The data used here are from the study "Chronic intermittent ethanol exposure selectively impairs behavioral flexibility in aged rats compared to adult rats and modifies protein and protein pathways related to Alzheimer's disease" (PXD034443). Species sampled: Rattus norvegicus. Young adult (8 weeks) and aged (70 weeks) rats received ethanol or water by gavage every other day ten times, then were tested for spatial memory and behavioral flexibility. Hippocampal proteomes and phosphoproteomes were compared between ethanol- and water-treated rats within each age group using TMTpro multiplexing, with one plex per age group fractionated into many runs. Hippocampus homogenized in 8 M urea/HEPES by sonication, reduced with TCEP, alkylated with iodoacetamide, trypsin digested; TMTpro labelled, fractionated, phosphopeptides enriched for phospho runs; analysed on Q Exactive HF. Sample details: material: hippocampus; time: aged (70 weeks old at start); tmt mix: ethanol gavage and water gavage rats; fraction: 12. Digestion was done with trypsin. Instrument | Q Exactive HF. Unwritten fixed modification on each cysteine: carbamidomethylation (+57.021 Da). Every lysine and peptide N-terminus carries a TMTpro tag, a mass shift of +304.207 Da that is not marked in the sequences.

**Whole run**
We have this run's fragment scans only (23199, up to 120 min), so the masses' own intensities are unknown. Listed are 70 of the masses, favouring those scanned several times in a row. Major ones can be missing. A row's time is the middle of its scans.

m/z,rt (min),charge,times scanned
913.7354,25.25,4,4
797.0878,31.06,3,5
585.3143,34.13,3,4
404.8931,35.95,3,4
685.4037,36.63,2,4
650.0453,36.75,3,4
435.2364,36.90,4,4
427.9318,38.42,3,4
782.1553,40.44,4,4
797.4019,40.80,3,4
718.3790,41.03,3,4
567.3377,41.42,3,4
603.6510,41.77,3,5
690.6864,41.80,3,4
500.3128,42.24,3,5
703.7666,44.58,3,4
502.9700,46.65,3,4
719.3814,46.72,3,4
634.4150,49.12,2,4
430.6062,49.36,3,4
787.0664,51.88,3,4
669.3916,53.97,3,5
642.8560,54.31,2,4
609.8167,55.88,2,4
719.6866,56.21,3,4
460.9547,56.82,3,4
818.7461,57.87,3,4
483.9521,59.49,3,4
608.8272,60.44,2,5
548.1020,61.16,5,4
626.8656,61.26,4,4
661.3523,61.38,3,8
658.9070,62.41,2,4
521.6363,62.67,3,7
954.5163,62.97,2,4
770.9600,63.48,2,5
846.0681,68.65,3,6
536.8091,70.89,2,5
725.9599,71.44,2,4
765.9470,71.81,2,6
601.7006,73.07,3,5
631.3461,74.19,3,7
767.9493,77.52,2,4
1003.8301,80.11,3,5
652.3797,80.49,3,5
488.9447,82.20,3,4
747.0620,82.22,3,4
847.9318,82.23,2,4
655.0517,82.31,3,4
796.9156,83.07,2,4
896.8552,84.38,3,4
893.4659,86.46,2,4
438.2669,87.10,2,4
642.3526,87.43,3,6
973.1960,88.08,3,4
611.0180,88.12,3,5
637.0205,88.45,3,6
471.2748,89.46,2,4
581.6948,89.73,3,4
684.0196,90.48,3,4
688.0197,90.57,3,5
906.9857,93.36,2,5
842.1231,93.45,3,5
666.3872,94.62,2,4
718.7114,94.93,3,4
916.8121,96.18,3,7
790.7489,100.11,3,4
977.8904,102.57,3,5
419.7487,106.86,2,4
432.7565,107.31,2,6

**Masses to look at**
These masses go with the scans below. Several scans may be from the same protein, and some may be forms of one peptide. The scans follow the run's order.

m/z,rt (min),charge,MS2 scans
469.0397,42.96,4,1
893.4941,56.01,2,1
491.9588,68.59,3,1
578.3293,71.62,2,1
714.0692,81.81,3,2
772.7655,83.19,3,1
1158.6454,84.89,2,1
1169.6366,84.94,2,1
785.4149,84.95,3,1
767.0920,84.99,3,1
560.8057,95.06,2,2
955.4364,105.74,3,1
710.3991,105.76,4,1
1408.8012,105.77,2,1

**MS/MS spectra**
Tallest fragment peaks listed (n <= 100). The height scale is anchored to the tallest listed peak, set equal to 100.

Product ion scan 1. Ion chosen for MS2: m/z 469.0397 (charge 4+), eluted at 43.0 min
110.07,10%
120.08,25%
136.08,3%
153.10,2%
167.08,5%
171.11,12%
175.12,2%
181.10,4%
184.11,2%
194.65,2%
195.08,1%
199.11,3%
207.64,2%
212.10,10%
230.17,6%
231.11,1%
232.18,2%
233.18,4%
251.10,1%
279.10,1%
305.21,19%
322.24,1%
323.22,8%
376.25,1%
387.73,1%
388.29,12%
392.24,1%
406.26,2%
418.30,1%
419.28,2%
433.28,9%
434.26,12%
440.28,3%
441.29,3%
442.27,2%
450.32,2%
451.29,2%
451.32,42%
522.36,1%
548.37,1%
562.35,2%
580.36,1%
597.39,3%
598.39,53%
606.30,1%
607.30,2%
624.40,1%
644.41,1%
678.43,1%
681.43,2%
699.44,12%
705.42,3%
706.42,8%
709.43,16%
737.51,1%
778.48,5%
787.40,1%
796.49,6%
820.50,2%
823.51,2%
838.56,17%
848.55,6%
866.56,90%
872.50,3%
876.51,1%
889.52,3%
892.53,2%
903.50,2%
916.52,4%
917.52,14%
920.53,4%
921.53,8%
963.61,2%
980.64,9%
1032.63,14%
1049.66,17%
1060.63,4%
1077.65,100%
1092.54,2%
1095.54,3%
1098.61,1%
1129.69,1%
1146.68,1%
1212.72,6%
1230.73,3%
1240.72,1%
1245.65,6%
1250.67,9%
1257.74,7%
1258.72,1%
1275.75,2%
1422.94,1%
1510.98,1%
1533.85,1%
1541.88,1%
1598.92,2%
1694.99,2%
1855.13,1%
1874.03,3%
Peaks accounted for: 451.32 y1, 598.39 y2, 699.44 y3, 796.49 y4, 434.26 b1, 866.56 b2, 963.61 b3, 1077.65 b4, 1275.75 b6, 681.43 y3-H2O, 778.48 y4-H2O, 848.55 b2-H2O, 1060.63 b4-NH3, 1257.74 b6-H2O, 1258.72 b6-NH3, 406.26 a1, 838.56 a2, 1049.66 a4, 171.11 internal PT-CO, 181.10 internal PT-H2O, 184.11 internal PN-CO, 199.11 internal PT, 212.10 internal PN, 644.41 internal KPN, 120.08 imm. F, 305.21 whole tag
Candidate: EKPNPTFK (confidence 99%)
From: Phosphatidylinositol 4-phosphate 5-kinase type-1 beta (Pip5k1b, Q5CZZ9)

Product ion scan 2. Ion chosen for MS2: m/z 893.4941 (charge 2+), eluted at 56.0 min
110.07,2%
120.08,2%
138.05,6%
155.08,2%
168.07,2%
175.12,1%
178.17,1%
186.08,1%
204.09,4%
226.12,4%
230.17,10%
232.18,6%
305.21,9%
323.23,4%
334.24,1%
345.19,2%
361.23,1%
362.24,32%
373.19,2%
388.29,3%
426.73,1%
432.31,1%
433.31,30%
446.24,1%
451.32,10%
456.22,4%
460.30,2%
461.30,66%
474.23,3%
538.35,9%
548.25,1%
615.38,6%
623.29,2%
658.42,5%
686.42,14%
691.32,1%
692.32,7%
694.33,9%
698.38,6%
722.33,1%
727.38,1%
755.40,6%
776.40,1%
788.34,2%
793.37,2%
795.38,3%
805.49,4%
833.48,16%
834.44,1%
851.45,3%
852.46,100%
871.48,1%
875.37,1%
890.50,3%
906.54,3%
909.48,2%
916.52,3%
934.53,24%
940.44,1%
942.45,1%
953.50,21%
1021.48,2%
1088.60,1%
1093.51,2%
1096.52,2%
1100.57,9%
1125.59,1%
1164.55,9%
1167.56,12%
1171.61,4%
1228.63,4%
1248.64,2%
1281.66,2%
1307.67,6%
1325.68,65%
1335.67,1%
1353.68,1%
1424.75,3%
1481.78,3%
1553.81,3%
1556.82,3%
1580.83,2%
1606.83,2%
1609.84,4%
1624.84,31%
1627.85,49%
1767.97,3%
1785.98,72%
Peaks accounted for: 451.32 y1, 538.35 y2, 698.38 y3, 755.40 y4, 852.46 y5, 953.50 y6, 1100.57 y7, 1171.61 y8, 1228.63 y9, 1325.68 y10, 1424.75 y11, 362.24 b1, 461.30 b2, 615.38 b4, 686.42 b5, 833.48 b6, 934.53 b7, 1088.60 b9, 1248.64 b10, 1335.67 b11, 834.44 y5-H2O, 1307.67 y10-H2O, 916.52 b7-H2O, 334.24 a1, 433.31 a2, 658.42 a5, 805.49 a6, 906.54 a7, 1785.98 parent, 155.08 internal PG, 226.12 internal PGA, 373.19 internal PGAF, 474.23 internal PGAFT, 120.08 imm. F, 305.21 whole tag
Candidate: GVPGAFTPGCSK (confidence 99%)
From: Peroxiredoxin-5, mitochondrial (Prdx5, Q9R063)

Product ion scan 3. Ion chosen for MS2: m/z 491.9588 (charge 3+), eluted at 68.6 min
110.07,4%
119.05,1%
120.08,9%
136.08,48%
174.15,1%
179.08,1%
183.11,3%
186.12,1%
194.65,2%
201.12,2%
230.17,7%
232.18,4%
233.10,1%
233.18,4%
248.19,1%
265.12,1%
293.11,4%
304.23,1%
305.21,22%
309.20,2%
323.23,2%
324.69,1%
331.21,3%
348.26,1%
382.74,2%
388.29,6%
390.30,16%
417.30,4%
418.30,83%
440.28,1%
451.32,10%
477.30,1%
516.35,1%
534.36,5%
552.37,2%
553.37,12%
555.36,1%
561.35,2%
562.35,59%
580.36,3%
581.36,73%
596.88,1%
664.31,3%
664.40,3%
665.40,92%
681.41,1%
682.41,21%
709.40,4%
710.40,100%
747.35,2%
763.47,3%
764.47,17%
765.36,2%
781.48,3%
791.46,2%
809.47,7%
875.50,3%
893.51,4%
Peaks accounted for: 451.32 y1, 534.36 y2, 665.40 y3, 764.47 y4, 382.74 y4++, 893.51 y5, 418.30 b1, 581.36 b2, 710.40 b3, 809.47 b4, 516.35 y2-H2O, 324.69 y3-NH3++, 875.50 y5-H2O, 791.46 b4-H2O, 390.30 a1, 553.37 a2, 682.41 a3, 781.48 a4, 265.12 internal YE-CO, 293.11 internal YE, 136.08 imm. Y, 305.21 whole tag
Candidate: LYEVMT(-18.01)K (confidence 90%)
From: Amphiphysin (Amph, O08838)

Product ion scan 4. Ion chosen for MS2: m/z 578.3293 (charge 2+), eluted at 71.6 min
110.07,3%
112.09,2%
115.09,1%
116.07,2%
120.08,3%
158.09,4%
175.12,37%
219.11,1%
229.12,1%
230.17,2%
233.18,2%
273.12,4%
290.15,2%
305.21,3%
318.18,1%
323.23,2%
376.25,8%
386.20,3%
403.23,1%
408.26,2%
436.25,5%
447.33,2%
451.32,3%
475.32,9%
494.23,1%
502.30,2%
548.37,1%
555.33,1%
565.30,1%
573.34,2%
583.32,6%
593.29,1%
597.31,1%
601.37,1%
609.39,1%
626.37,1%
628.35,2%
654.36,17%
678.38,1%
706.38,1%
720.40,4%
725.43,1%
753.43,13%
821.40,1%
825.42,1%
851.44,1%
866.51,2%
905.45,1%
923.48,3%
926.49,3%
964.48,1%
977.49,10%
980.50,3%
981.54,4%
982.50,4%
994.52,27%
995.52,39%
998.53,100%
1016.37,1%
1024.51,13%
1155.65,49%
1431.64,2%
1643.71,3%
Peaks accounted for: 175.12 y1, 290.15 y2, 403.23 y3, 502.30 y4, 573.34 y5, 720.40 y6, 436.25 b1, 583.32 b2, 654.36 b3, 753.43 b4, 866.51 b5, 981.54 b6, 158.09 y1-NH3, 273.12 y2-NH3, 386.20 y3-NH3, 408.26 a1, 555.33 a2, 626.37 a3, 725.43 a4, 1155.65 parent, 318.18 internal FAV, 112.09 imm. R-NH3, 120.08 imm. F, 305.21 whole tag
Candidate: MFAVLDR (confidence 99%)
From: Exocyst complex component 3 (Exoc3, Q62825)

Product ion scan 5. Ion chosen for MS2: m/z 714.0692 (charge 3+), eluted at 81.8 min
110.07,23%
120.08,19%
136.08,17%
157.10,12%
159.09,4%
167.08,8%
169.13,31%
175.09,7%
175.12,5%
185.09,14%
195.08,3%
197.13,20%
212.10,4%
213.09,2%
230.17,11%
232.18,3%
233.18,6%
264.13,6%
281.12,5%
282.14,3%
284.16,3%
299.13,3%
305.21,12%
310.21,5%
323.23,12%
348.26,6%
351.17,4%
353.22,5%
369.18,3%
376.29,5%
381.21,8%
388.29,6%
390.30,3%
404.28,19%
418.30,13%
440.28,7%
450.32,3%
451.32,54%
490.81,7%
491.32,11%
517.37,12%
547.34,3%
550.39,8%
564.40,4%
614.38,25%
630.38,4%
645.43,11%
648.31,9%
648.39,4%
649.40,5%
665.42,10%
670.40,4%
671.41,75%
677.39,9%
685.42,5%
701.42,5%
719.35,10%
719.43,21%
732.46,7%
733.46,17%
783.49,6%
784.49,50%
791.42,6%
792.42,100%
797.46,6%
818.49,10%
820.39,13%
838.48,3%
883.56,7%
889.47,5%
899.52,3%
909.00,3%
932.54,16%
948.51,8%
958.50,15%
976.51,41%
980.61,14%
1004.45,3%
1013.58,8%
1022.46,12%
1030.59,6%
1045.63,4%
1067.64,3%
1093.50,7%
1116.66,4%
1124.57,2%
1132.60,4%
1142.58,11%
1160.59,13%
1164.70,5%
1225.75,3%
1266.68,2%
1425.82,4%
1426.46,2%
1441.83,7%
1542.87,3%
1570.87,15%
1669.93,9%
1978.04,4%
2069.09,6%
Peaks accounted for: 451.32 y1, 614.38 y2, 671.41 y3, 784.49 y4, 883.56 y5, 980.61 y6, 490.81 y6++, 1067.64 y7, 1164.70 y8, 404.28 b1, 491.32 b2, 677.39 b3, 792.42 b4, 889.47 b5, 976.51 b6, 1160.59 b8, 958.50 b6-H2O, 1142.58 b8-H2O, 376.29 a1, 649.40 a3, 948.51 a6, 1132.60 a8, 157.10 internal PS-CO, 167.08 internal PS-H2O, 169.13 internal PV-CO, 185.09 internal PS, 197.13 internal PV, 213.09 internal DP, 264.13 internal PSP-H2O, 282.14 internal PSP, 284.16 internal SPV, 310.21 internal PVL, 369.18 internal PSPS, 381.21 internal PSPV, 136.08 imm. Y, 159.09 imm. W, 305.21 whole tag
Candidate: VSWDPSPSPVLGYK (confidence 99%)
From: Collagen type XII alpha 1 chain (Col12a1, A0A0G2KAJ7)

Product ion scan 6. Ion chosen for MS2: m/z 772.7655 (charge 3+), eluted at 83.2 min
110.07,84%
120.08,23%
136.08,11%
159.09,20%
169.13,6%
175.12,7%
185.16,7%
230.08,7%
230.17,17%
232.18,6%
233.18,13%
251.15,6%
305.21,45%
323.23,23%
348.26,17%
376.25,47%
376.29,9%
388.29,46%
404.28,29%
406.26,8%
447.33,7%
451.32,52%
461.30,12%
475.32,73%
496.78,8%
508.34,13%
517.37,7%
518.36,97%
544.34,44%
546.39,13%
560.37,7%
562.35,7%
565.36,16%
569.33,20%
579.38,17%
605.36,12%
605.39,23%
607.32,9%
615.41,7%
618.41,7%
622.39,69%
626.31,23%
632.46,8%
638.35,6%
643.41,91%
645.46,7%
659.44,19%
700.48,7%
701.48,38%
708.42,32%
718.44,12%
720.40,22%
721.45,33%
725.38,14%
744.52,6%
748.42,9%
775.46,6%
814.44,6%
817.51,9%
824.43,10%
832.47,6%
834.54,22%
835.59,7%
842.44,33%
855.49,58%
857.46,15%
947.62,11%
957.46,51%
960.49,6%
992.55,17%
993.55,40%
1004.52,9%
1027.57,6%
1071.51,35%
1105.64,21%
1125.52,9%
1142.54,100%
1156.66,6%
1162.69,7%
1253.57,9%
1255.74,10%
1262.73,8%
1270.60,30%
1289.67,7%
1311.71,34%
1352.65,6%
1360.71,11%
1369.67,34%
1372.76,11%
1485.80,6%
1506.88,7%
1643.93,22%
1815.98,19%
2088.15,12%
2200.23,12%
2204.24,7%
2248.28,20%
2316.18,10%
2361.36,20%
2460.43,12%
Peaks accounted for: 451.32 y1, 565.36 y2, 622.39 y3, 721.45 y4, 834.54 y5, 947.62 y6, 406.26 b1, 569.33 b2, 842.44 b4, 957.46 b5, 1071.51 b6, 1142.54 b7, 1270.60 b8, 1369.67 b9, 605.36 y3-NH3, 817.51 y5-NH3, 638.35 b3-H2O, 824.43 b4-H2O, 1125.52 b7-NH3, 1253.57 b8-NH3, 1352.65 b9-NH3, 814.44 a4, 136.08 imm. Y, 159.09 imm. W, 305.21 whole tag
Candidate: TYSWDNAQVLLVGNK (confidence 50%); alternatively TYSWDNAQVILVGNK (confidence 50%)
The I/L forms fit the peaks equally well.
From: Ras-related protein Rab-3A (Rab3a, P63012) (or a close relative)

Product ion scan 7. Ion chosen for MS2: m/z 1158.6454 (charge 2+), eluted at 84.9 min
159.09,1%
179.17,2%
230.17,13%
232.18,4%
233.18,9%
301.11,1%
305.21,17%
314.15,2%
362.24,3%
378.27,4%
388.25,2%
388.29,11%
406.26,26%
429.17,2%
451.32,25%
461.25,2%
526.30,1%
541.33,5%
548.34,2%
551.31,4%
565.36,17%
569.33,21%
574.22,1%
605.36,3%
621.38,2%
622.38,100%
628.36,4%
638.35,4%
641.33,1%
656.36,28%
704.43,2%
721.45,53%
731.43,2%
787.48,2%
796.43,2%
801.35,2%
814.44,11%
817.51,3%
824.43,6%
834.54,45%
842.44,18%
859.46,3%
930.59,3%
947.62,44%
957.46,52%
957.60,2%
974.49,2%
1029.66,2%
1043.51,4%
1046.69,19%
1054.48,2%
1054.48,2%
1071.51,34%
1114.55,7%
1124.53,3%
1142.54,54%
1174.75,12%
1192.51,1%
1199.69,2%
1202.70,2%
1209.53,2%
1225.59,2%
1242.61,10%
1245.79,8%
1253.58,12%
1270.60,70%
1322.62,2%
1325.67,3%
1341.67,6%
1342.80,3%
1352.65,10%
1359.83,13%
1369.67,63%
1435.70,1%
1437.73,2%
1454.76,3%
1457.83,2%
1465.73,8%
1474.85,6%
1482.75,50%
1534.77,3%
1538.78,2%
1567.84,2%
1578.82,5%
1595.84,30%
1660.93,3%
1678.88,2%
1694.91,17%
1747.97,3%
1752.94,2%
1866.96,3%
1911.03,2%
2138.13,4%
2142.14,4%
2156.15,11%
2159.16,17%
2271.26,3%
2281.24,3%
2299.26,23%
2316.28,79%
Peaks accounted for: 451.32 y1, 565.36 y2, 622.38 y3, 721.45 y4, 834.54 y5, 947.62 y6, 1046.69 y7, 1174.75 y8, 1245.79 y9, 1359.83 y10, 1474.85 y11, 1660.93 y12, 1747.97 y13, 1911.03 y14, 406.26 b1, 569.33 b2, 656.36 b3, 842.44 b4, 957.46 b5, 1071.51 b6, 1142.54 b7, 1270.60 b8, 1369.67 b9, 1482.75 b10, 1595.84 b11, 1694.91 b12, 548.34 y2-NH3, 605.36 y3-NH3, 704.43 y4-NH3, 817.51 y5-NH3, 930.59 y6-NH3, 1029.66 y7-NH3, 1342.80 y10-NH3, 1457.83 y11-NH3, 551.31 b2-H2O, 638.35 b3-H2O, 824.43 b4-H2O, 1054.48 b6-NH3, 1124.53 b7-H2O, 1253.58 b8-NH3, 1352.65 b9-NH3, 1465.73 b10-NH3, 1578.82 b11-NH3, 378.27 a1, 541.33 a2, 628.36 a3, 814.44 a4, 1043.51 a6, 1114.55 a7, 1242.61 a8, 1341.67 a9, 1454.76 a10, 1567.84 a11, 2316.28 parent, 301.11 internal DNA, 314.15 internal NAQ, 429.17 internal DNAQ, 159.09 imm. W, 305.21 whole tag
Candidate: TYSWDNAQVLLVGNK (confidence 50%); alternatively TYSWDNAQVILVGNK (confidence 50%)
The I/L forms fit the peaks equally well.
From: Ras-related protein Rab-3A (Rab3a, P63012) (or a close relative)

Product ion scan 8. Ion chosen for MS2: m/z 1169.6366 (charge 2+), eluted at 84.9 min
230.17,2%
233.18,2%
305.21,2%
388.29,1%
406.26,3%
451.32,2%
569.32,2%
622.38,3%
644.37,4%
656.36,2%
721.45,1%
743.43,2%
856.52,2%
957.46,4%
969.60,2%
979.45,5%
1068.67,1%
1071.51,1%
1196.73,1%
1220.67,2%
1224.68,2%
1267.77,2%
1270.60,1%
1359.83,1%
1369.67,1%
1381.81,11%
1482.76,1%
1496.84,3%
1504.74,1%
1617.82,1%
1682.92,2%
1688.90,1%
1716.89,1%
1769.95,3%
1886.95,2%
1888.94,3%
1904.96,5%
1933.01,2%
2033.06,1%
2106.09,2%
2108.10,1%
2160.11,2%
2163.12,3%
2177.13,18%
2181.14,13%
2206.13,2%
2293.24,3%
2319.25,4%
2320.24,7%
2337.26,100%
Peaks accounted for: none made
Candidate: no confident match

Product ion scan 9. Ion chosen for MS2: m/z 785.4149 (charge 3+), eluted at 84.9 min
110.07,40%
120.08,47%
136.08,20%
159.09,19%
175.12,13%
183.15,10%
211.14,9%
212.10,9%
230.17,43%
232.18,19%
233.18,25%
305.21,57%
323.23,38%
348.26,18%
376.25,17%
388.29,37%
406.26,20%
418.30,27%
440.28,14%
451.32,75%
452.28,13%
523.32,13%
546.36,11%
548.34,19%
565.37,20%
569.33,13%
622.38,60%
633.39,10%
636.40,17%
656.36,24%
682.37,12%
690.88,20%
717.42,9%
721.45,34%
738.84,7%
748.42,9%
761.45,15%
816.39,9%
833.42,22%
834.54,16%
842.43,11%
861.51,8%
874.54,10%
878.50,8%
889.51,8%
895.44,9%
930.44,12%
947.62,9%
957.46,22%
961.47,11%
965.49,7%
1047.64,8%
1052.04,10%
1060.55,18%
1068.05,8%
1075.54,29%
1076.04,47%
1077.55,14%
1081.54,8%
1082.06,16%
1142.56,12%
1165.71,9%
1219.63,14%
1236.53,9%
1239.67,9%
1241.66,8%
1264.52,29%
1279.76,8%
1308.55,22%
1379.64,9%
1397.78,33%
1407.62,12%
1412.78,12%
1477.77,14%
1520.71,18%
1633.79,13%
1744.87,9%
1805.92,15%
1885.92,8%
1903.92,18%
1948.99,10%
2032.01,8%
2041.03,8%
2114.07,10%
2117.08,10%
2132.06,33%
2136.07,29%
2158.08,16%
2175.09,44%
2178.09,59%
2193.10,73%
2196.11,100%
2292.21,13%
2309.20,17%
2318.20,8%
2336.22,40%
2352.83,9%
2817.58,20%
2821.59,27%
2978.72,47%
Peaks accounted for: none made
Candidate: unknown

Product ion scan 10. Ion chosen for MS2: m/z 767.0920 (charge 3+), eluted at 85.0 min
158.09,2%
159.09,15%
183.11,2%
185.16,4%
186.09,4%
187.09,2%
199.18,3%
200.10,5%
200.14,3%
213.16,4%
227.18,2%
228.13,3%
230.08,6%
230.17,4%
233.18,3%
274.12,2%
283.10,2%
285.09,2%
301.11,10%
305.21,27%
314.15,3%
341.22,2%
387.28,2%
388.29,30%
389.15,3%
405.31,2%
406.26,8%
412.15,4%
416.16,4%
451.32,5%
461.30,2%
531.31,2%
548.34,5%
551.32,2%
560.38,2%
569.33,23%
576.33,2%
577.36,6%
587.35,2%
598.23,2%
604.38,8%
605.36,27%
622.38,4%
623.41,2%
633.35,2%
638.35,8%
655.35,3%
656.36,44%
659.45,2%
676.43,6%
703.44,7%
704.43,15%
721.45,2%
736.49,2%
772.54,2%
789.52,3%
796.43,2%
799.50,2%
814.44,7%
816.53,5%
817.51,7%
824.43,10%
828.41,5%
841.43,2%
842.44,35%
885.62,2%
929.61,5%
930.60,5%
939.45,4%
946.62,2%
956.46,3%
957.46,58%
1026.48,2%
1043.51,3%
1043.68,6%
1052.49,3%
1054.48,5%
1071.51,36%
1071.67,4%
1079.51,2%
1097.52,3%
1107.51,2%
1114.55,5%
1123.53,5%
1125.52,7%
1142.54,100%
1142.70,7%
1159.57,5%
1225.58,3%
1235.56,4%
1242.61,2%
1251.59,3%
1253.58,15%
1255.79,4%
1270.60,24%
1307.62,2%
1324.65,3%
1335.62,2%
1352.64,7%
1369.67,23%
Peaks accounted for: none made
Candidate: no reliable match

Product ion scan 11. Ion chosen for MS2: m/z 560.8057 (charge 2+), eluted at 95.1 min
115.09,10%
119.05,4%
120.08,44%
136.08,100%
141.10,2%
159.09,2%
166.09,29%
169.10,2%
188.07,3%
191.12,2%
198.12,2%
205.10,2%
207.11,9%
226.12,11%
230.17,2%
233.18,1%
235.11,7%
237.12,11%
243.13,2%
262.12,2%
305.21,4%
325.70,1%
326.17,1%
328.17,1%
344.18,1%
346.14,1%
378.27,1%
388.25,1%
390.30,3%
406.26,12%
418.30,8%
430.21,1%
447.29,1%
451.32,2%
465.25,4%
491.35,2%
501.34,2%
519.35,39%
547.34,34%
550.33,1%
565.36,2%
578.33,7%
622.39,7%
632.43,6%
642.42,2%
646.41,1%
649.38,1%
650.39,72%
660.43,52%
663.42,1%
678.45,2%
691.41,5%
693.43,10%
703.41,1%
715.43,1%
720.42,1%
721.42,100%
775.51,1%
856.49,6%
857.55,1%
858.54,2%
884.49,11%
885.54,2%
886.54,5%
Peaks accounted for: 166.09 y1, 237.12 y2, 406.26 b1, 519.35 b2, 650.39 b3, 721.42 b4, 884.49 b5, 501.34 b2-H2O, 703.41 b4-H2O, 378.27 a1, 491.35 a2, 622.39 a3, 693.43 a4, 856.49 a5, 207.11 internal AY-CO, 235.11 internal AY, 120.08 imm. F, 136.08 imm. Y, 305.21 whole tag
Candidate: TLMAYAF (confidence 98%)
From: Murinoglobulin-1 (Mug1, Q03626)

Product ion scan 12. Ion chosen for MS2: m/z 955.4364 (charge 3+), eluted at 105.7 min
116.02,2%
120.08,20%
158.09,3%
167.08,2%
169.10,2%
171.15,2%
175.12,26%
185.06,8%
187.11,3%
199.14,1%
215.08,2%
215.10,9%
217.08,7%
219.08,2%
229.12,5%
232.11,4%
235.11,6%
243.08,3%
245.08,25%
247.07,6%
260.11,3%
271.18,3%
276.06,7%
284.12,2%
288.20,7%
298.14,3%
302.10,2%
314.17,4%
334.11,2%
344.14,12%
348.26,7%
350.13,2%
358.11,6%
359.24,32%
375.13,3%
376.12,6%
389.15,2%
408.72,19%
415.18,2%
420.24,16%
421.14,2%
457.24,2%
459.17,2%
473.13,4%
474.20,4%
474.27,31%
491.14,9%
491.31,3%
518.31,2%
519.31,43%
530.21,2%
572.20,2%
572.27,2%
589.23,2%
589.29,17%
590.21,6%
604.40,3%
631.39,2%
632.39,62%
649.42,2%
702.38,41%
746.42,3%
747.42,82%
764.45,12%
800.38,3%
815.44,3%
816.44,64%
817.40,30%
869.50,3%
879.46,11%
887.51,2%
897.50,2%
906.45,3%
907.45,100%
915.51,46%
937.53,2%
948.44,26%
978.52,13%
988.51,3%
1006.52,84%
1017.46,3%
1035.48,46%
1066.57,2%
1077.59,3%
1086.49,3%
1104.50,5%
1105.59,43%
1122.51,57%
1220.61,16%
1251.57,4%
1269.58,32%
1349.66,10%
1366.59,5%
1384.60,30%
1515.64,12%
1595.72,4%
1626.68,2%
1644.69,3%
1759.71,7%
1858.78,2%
Peaks accounted for: 175.12 y1, 288.20 y2, 359.24 y3, 474.27 y4, 589.29 y5, 702.38 y6, 817.40 y7, 948.44 y8, 1035.48 y9, 1122.51 y10, 1269.58 y11, 1384.60 y12, 1515.64 y13, 1644.69 y14, 1759.71 y15, 1858.78 y16, 420.24 b1, 519.31 b2, 632.39 b3, 747.42 b4, 907.45 b5, 1006.52 b6, 1105.59 b7, 1220.61 b8, 1349.66 b9, 1595.72 b11, 158.09 y1-NH3, 271.18 y2-NH3, 457.24 y4-NH3, 572.27 y5-NH3, 800.38 y7-NH3, 1017.46 y9-H2O, 1104.50 y10-H2O, 1251.57 y11-H2O, 1366.59 y12-H2O, 1626.68 y14-H2O, 988.51 b6-H2O, 491.31 a2, 604.40 a3, 879.46 a5, 978.52 a6, 1077.59 a7, 171.15 internal VV-CO, 187.11 internal VD-CO, 199.14 internal VV, 215.10 internal VD, 217.08 internal DE-CO, 219.08 internal SM, 229.12 internal LD, 232.11 internal CV-CO, 235.11 internal FS, 245.08 internal DE, 247.07 internal MD, 260.11 internal CV, 276.06 internal DC, 302.10 internal DDA, 314.17 internal VVD, 334.11 internal SMD, 344.14 internal VDE, 350.13 internal DFS, 358.11 internal DEM-H2O, 375.13 internal DCV, 376.12 internal DEM, 389.15 internal LDC, 415.18 internal LDDA, 421.14 internal SSMD, 459.17 internal DLDD, 474.20 internal DCVV, 491.14 internal DEMD, 120.08 imm. F
Candidate: DVLDCVVDEMDFSSMDLDDALR (confidence 99%)
From: IQ motif and Sec7 domain ArfGEF 2 (Iqsec2, A0A8I6GKX8)

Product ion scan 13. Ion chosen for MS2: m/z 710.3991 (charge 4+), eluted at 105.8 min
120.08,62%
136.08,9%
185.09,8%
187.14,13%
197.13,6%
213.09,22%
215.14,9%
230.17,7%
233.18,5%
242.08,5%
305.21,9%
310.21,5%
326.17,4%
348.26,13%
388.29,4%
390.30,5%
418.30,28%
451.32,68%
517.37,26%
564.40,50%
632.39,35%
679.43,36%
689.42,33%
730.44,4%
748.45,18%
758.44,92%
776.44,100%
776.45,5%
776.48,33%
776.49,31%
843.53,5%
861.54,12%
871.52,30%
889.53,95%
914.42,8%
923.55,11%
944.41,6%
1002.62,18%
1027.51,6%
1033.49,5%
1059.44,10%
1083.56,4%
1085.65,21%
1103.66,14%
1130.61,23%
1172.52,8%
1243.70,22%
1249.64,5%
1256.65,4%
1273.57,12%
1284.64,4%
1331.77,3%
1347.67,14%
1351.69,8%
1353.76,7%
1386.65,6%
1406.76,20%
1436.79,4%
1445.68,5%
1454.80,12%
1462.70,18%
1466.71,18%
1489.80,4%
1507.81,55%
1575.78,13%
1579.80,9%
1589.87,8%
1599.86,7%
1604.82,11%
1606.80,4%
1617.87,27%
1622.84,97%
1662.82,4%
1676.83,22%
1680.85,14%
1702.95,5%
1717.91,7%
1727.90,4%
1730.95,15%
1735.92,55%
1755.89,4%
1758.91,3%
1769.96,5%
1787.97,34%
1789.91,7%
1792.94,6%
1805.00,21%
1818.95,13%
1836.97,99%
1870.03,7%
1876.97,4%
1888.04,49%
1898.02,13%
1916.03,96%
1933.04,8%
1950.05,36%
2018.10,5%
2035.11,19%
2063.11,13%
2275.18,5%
Peaks accounted for: 451.32 y1, 564.40 y2, 679.43 y3, 776.48 y4, 923.55 y5, 1622.84 y11, 1735.92 y12, 1836.97 y13, 1950.05 y14, 418.30 b1, 517.37 b2, 632.39 b3, 689.42 b4, 776.45 b5, 889.53 b6, 1002.62 b7, 1103.66 b8, 1353.76 b10, 1454.80 b11, 1617.87 b12, 1730.95 b13, 1787.97 b14, 1916.03 b15, 2063.11 b16, 2275.18 b18, 1604.82 y11-H2O, 1717.91 y12-H2O, 1818.95 y13-H2O, 1933.04 y14-NH3, 758.44 b5-H2O, 871.52 b6-H2O, 1085.65 b8-H2O, 1436.79 b11-H2O, 1599.86 b12-H2O, 1769.96 b14-H2O, 1898.02 b15-H2O, 390.30 a1, 748.45 a5, 861.54 a6, 1589.87 a12, 1702.95 a13, 1888.04 a15, 2035.11 a16, 185.09 internal PD-CO, 187.14 internal LT-CO, 197.13 internal LT-H2O, 213.09 internal PD, 215.14 internal LT, 326.17 internal PDI, 120.08 imm. F, 136.08 imm. Y, 305.21 whole tag
Candidate: LVDGSLLTLDTYLGQFPDIK, carrying a sodium ion in place of a proton (+21.982 Da) at an undetermined site (confidence 90%)
From: Amphiphysin (Amph, O08838)

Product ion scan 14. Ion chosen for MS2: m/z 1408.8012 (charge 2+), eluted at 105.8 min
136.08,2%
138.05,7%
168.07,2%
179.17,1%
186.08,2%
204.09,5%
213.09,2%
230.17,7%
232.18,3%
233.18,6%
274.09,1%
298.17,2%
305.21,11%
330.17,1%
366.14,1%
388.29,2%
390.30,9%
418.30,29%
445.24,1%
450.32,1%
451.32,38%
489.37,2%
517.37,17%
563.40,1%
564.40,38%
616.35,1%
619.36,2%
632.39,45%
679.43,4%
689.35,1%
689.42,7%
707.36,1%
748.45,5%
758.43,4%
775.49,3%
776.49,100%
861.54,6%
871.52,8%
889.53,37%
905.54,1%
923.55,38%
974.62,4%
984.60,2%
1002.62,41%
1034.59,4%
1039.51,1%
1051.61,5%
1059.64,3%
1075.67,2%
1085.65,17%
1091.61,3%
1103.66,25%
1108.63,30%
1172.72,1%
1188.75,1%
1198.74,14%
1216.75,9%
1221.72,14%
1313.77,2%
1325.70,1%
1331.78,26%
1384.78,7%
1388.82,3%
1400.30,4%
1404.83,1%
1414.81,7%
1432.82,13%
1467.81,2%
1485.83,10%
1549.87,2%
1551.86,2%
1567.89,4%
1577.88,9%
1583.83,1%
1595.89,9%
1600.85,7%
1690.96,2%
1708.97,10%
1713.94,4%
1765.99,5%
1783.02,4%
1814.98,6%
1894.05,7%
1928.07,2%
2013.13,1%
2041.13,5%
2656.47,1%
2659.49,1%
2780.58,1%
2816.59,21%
Compared with scan 13, the neutral mass is about 21.98 Da lighter. Recurring here: that scan's b6, b7, b8, y1, y2, y3, y4 and y5. Moved by the same mass: scan 13's b10 to 1331.78, b11 to 1432.82, b12 to 1595.89, b13 to 1708.97, b14 to 1765.99.
Peaks accounted for: 451.32 y1, 564.40 y2, 679.43 y3, 776.49 y4, 923.55 y5, 1051.61 y6, 1108.63 y7, 1221.72 y8, 1384.78 y9, 1485.83 y10, 1600.85 y11, 1713.94 y12, 1814.98 y13, 1928.07 y14, 418.30 b1, 517.37 b2, 632.39 b3, 689.42 b4, 889.53 b6, 1002.62 b7, 1103.66 b8, 1216.75 b9, 1331.78 b10, 1432.82 b11, 1595.89 b12, 1708.97 b13, 1765.99 b14, 1894.05 b15, 2041.13 b16, 905.54 y5-H2O, 1034.59 y6-NH3, 1091.61 y7-NH3, 1467.81 y10-H2O, 1583.83 y11-NH3, 758.43 b5-H2O, 871.52 b6-H2O, 984.60 b7-H2O, 1085.65 b8-H2O, 1198.74 b9-H2O, 1313.77 b10-H2O, 1414.81 b11-H2O, 1577.88 b12-H2O, 1690.96 b13-H2O, 390.30 a1, 489.37 a2, 861.54 a6, 974.62 a7, 1075.67 a8, 1188.75 a9, 1404.83 a11, 1567.89 a12, 2013.13 a16, 1400.30 parent-NH3++, 2816.59 parent, 213.09 internal PD, 330.17 internal TLD, 136.08 imm. Y, 305.21 whole tag
Candidate: LVDGSLLTLDTYLGQFPDIK (confidence 99%)
From: Amphiphysin (Amph, O08838)

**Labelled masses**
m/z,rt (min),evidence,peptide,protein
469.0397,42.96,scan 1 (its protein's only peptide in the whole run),EKPNPTFK,Pip5k1b (rests on one peptide)
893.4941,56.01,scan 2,GVPGAFTPGCSK,Prdx5
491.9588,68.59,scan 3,LYEVMT(-18.01)K,Amph
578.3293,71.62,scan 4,MFAVLDR,Exoc3
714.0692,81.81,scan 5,VSWDPSPSPVLGYK,Col12a1
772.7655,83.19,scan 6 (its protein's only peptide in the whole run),TYSWDNAQVLLVGNK (I or L uncertain),Rab3a (or a close relative) (rests on one peptide)
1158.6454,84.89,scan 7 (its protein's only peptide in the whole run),TYSWDNAQVLLVGNK (I or L uncertain),Rab3a (or a close relative) (rests on one peptide)
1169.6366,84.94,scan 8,unlabelled,-
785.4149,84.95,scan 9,unlabelled,-
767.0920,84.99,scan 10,unlabelled,-
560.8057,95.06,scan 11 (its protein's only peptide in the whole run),TLMAYAF,Mug1 (rests on one peptide)
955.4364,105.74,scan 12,DVLDCVVDEMDFSSMDLDDALR,Iqsec2
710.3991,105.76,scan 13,"LVDGSLLTLDTYLGQFPDIK plus a sodium ion in place of a proton (+21.982 Da), site not determined",Amph
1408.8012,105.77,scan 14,LVDGSLLTLDTYLGQFPDIK,Amph

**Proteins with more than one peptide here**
- Scans 3, 13 and 14: 2 peptides of Amphiphysin (Amph, O08838). These scans cover residues 113-132 and 227-233 of its 683 residues.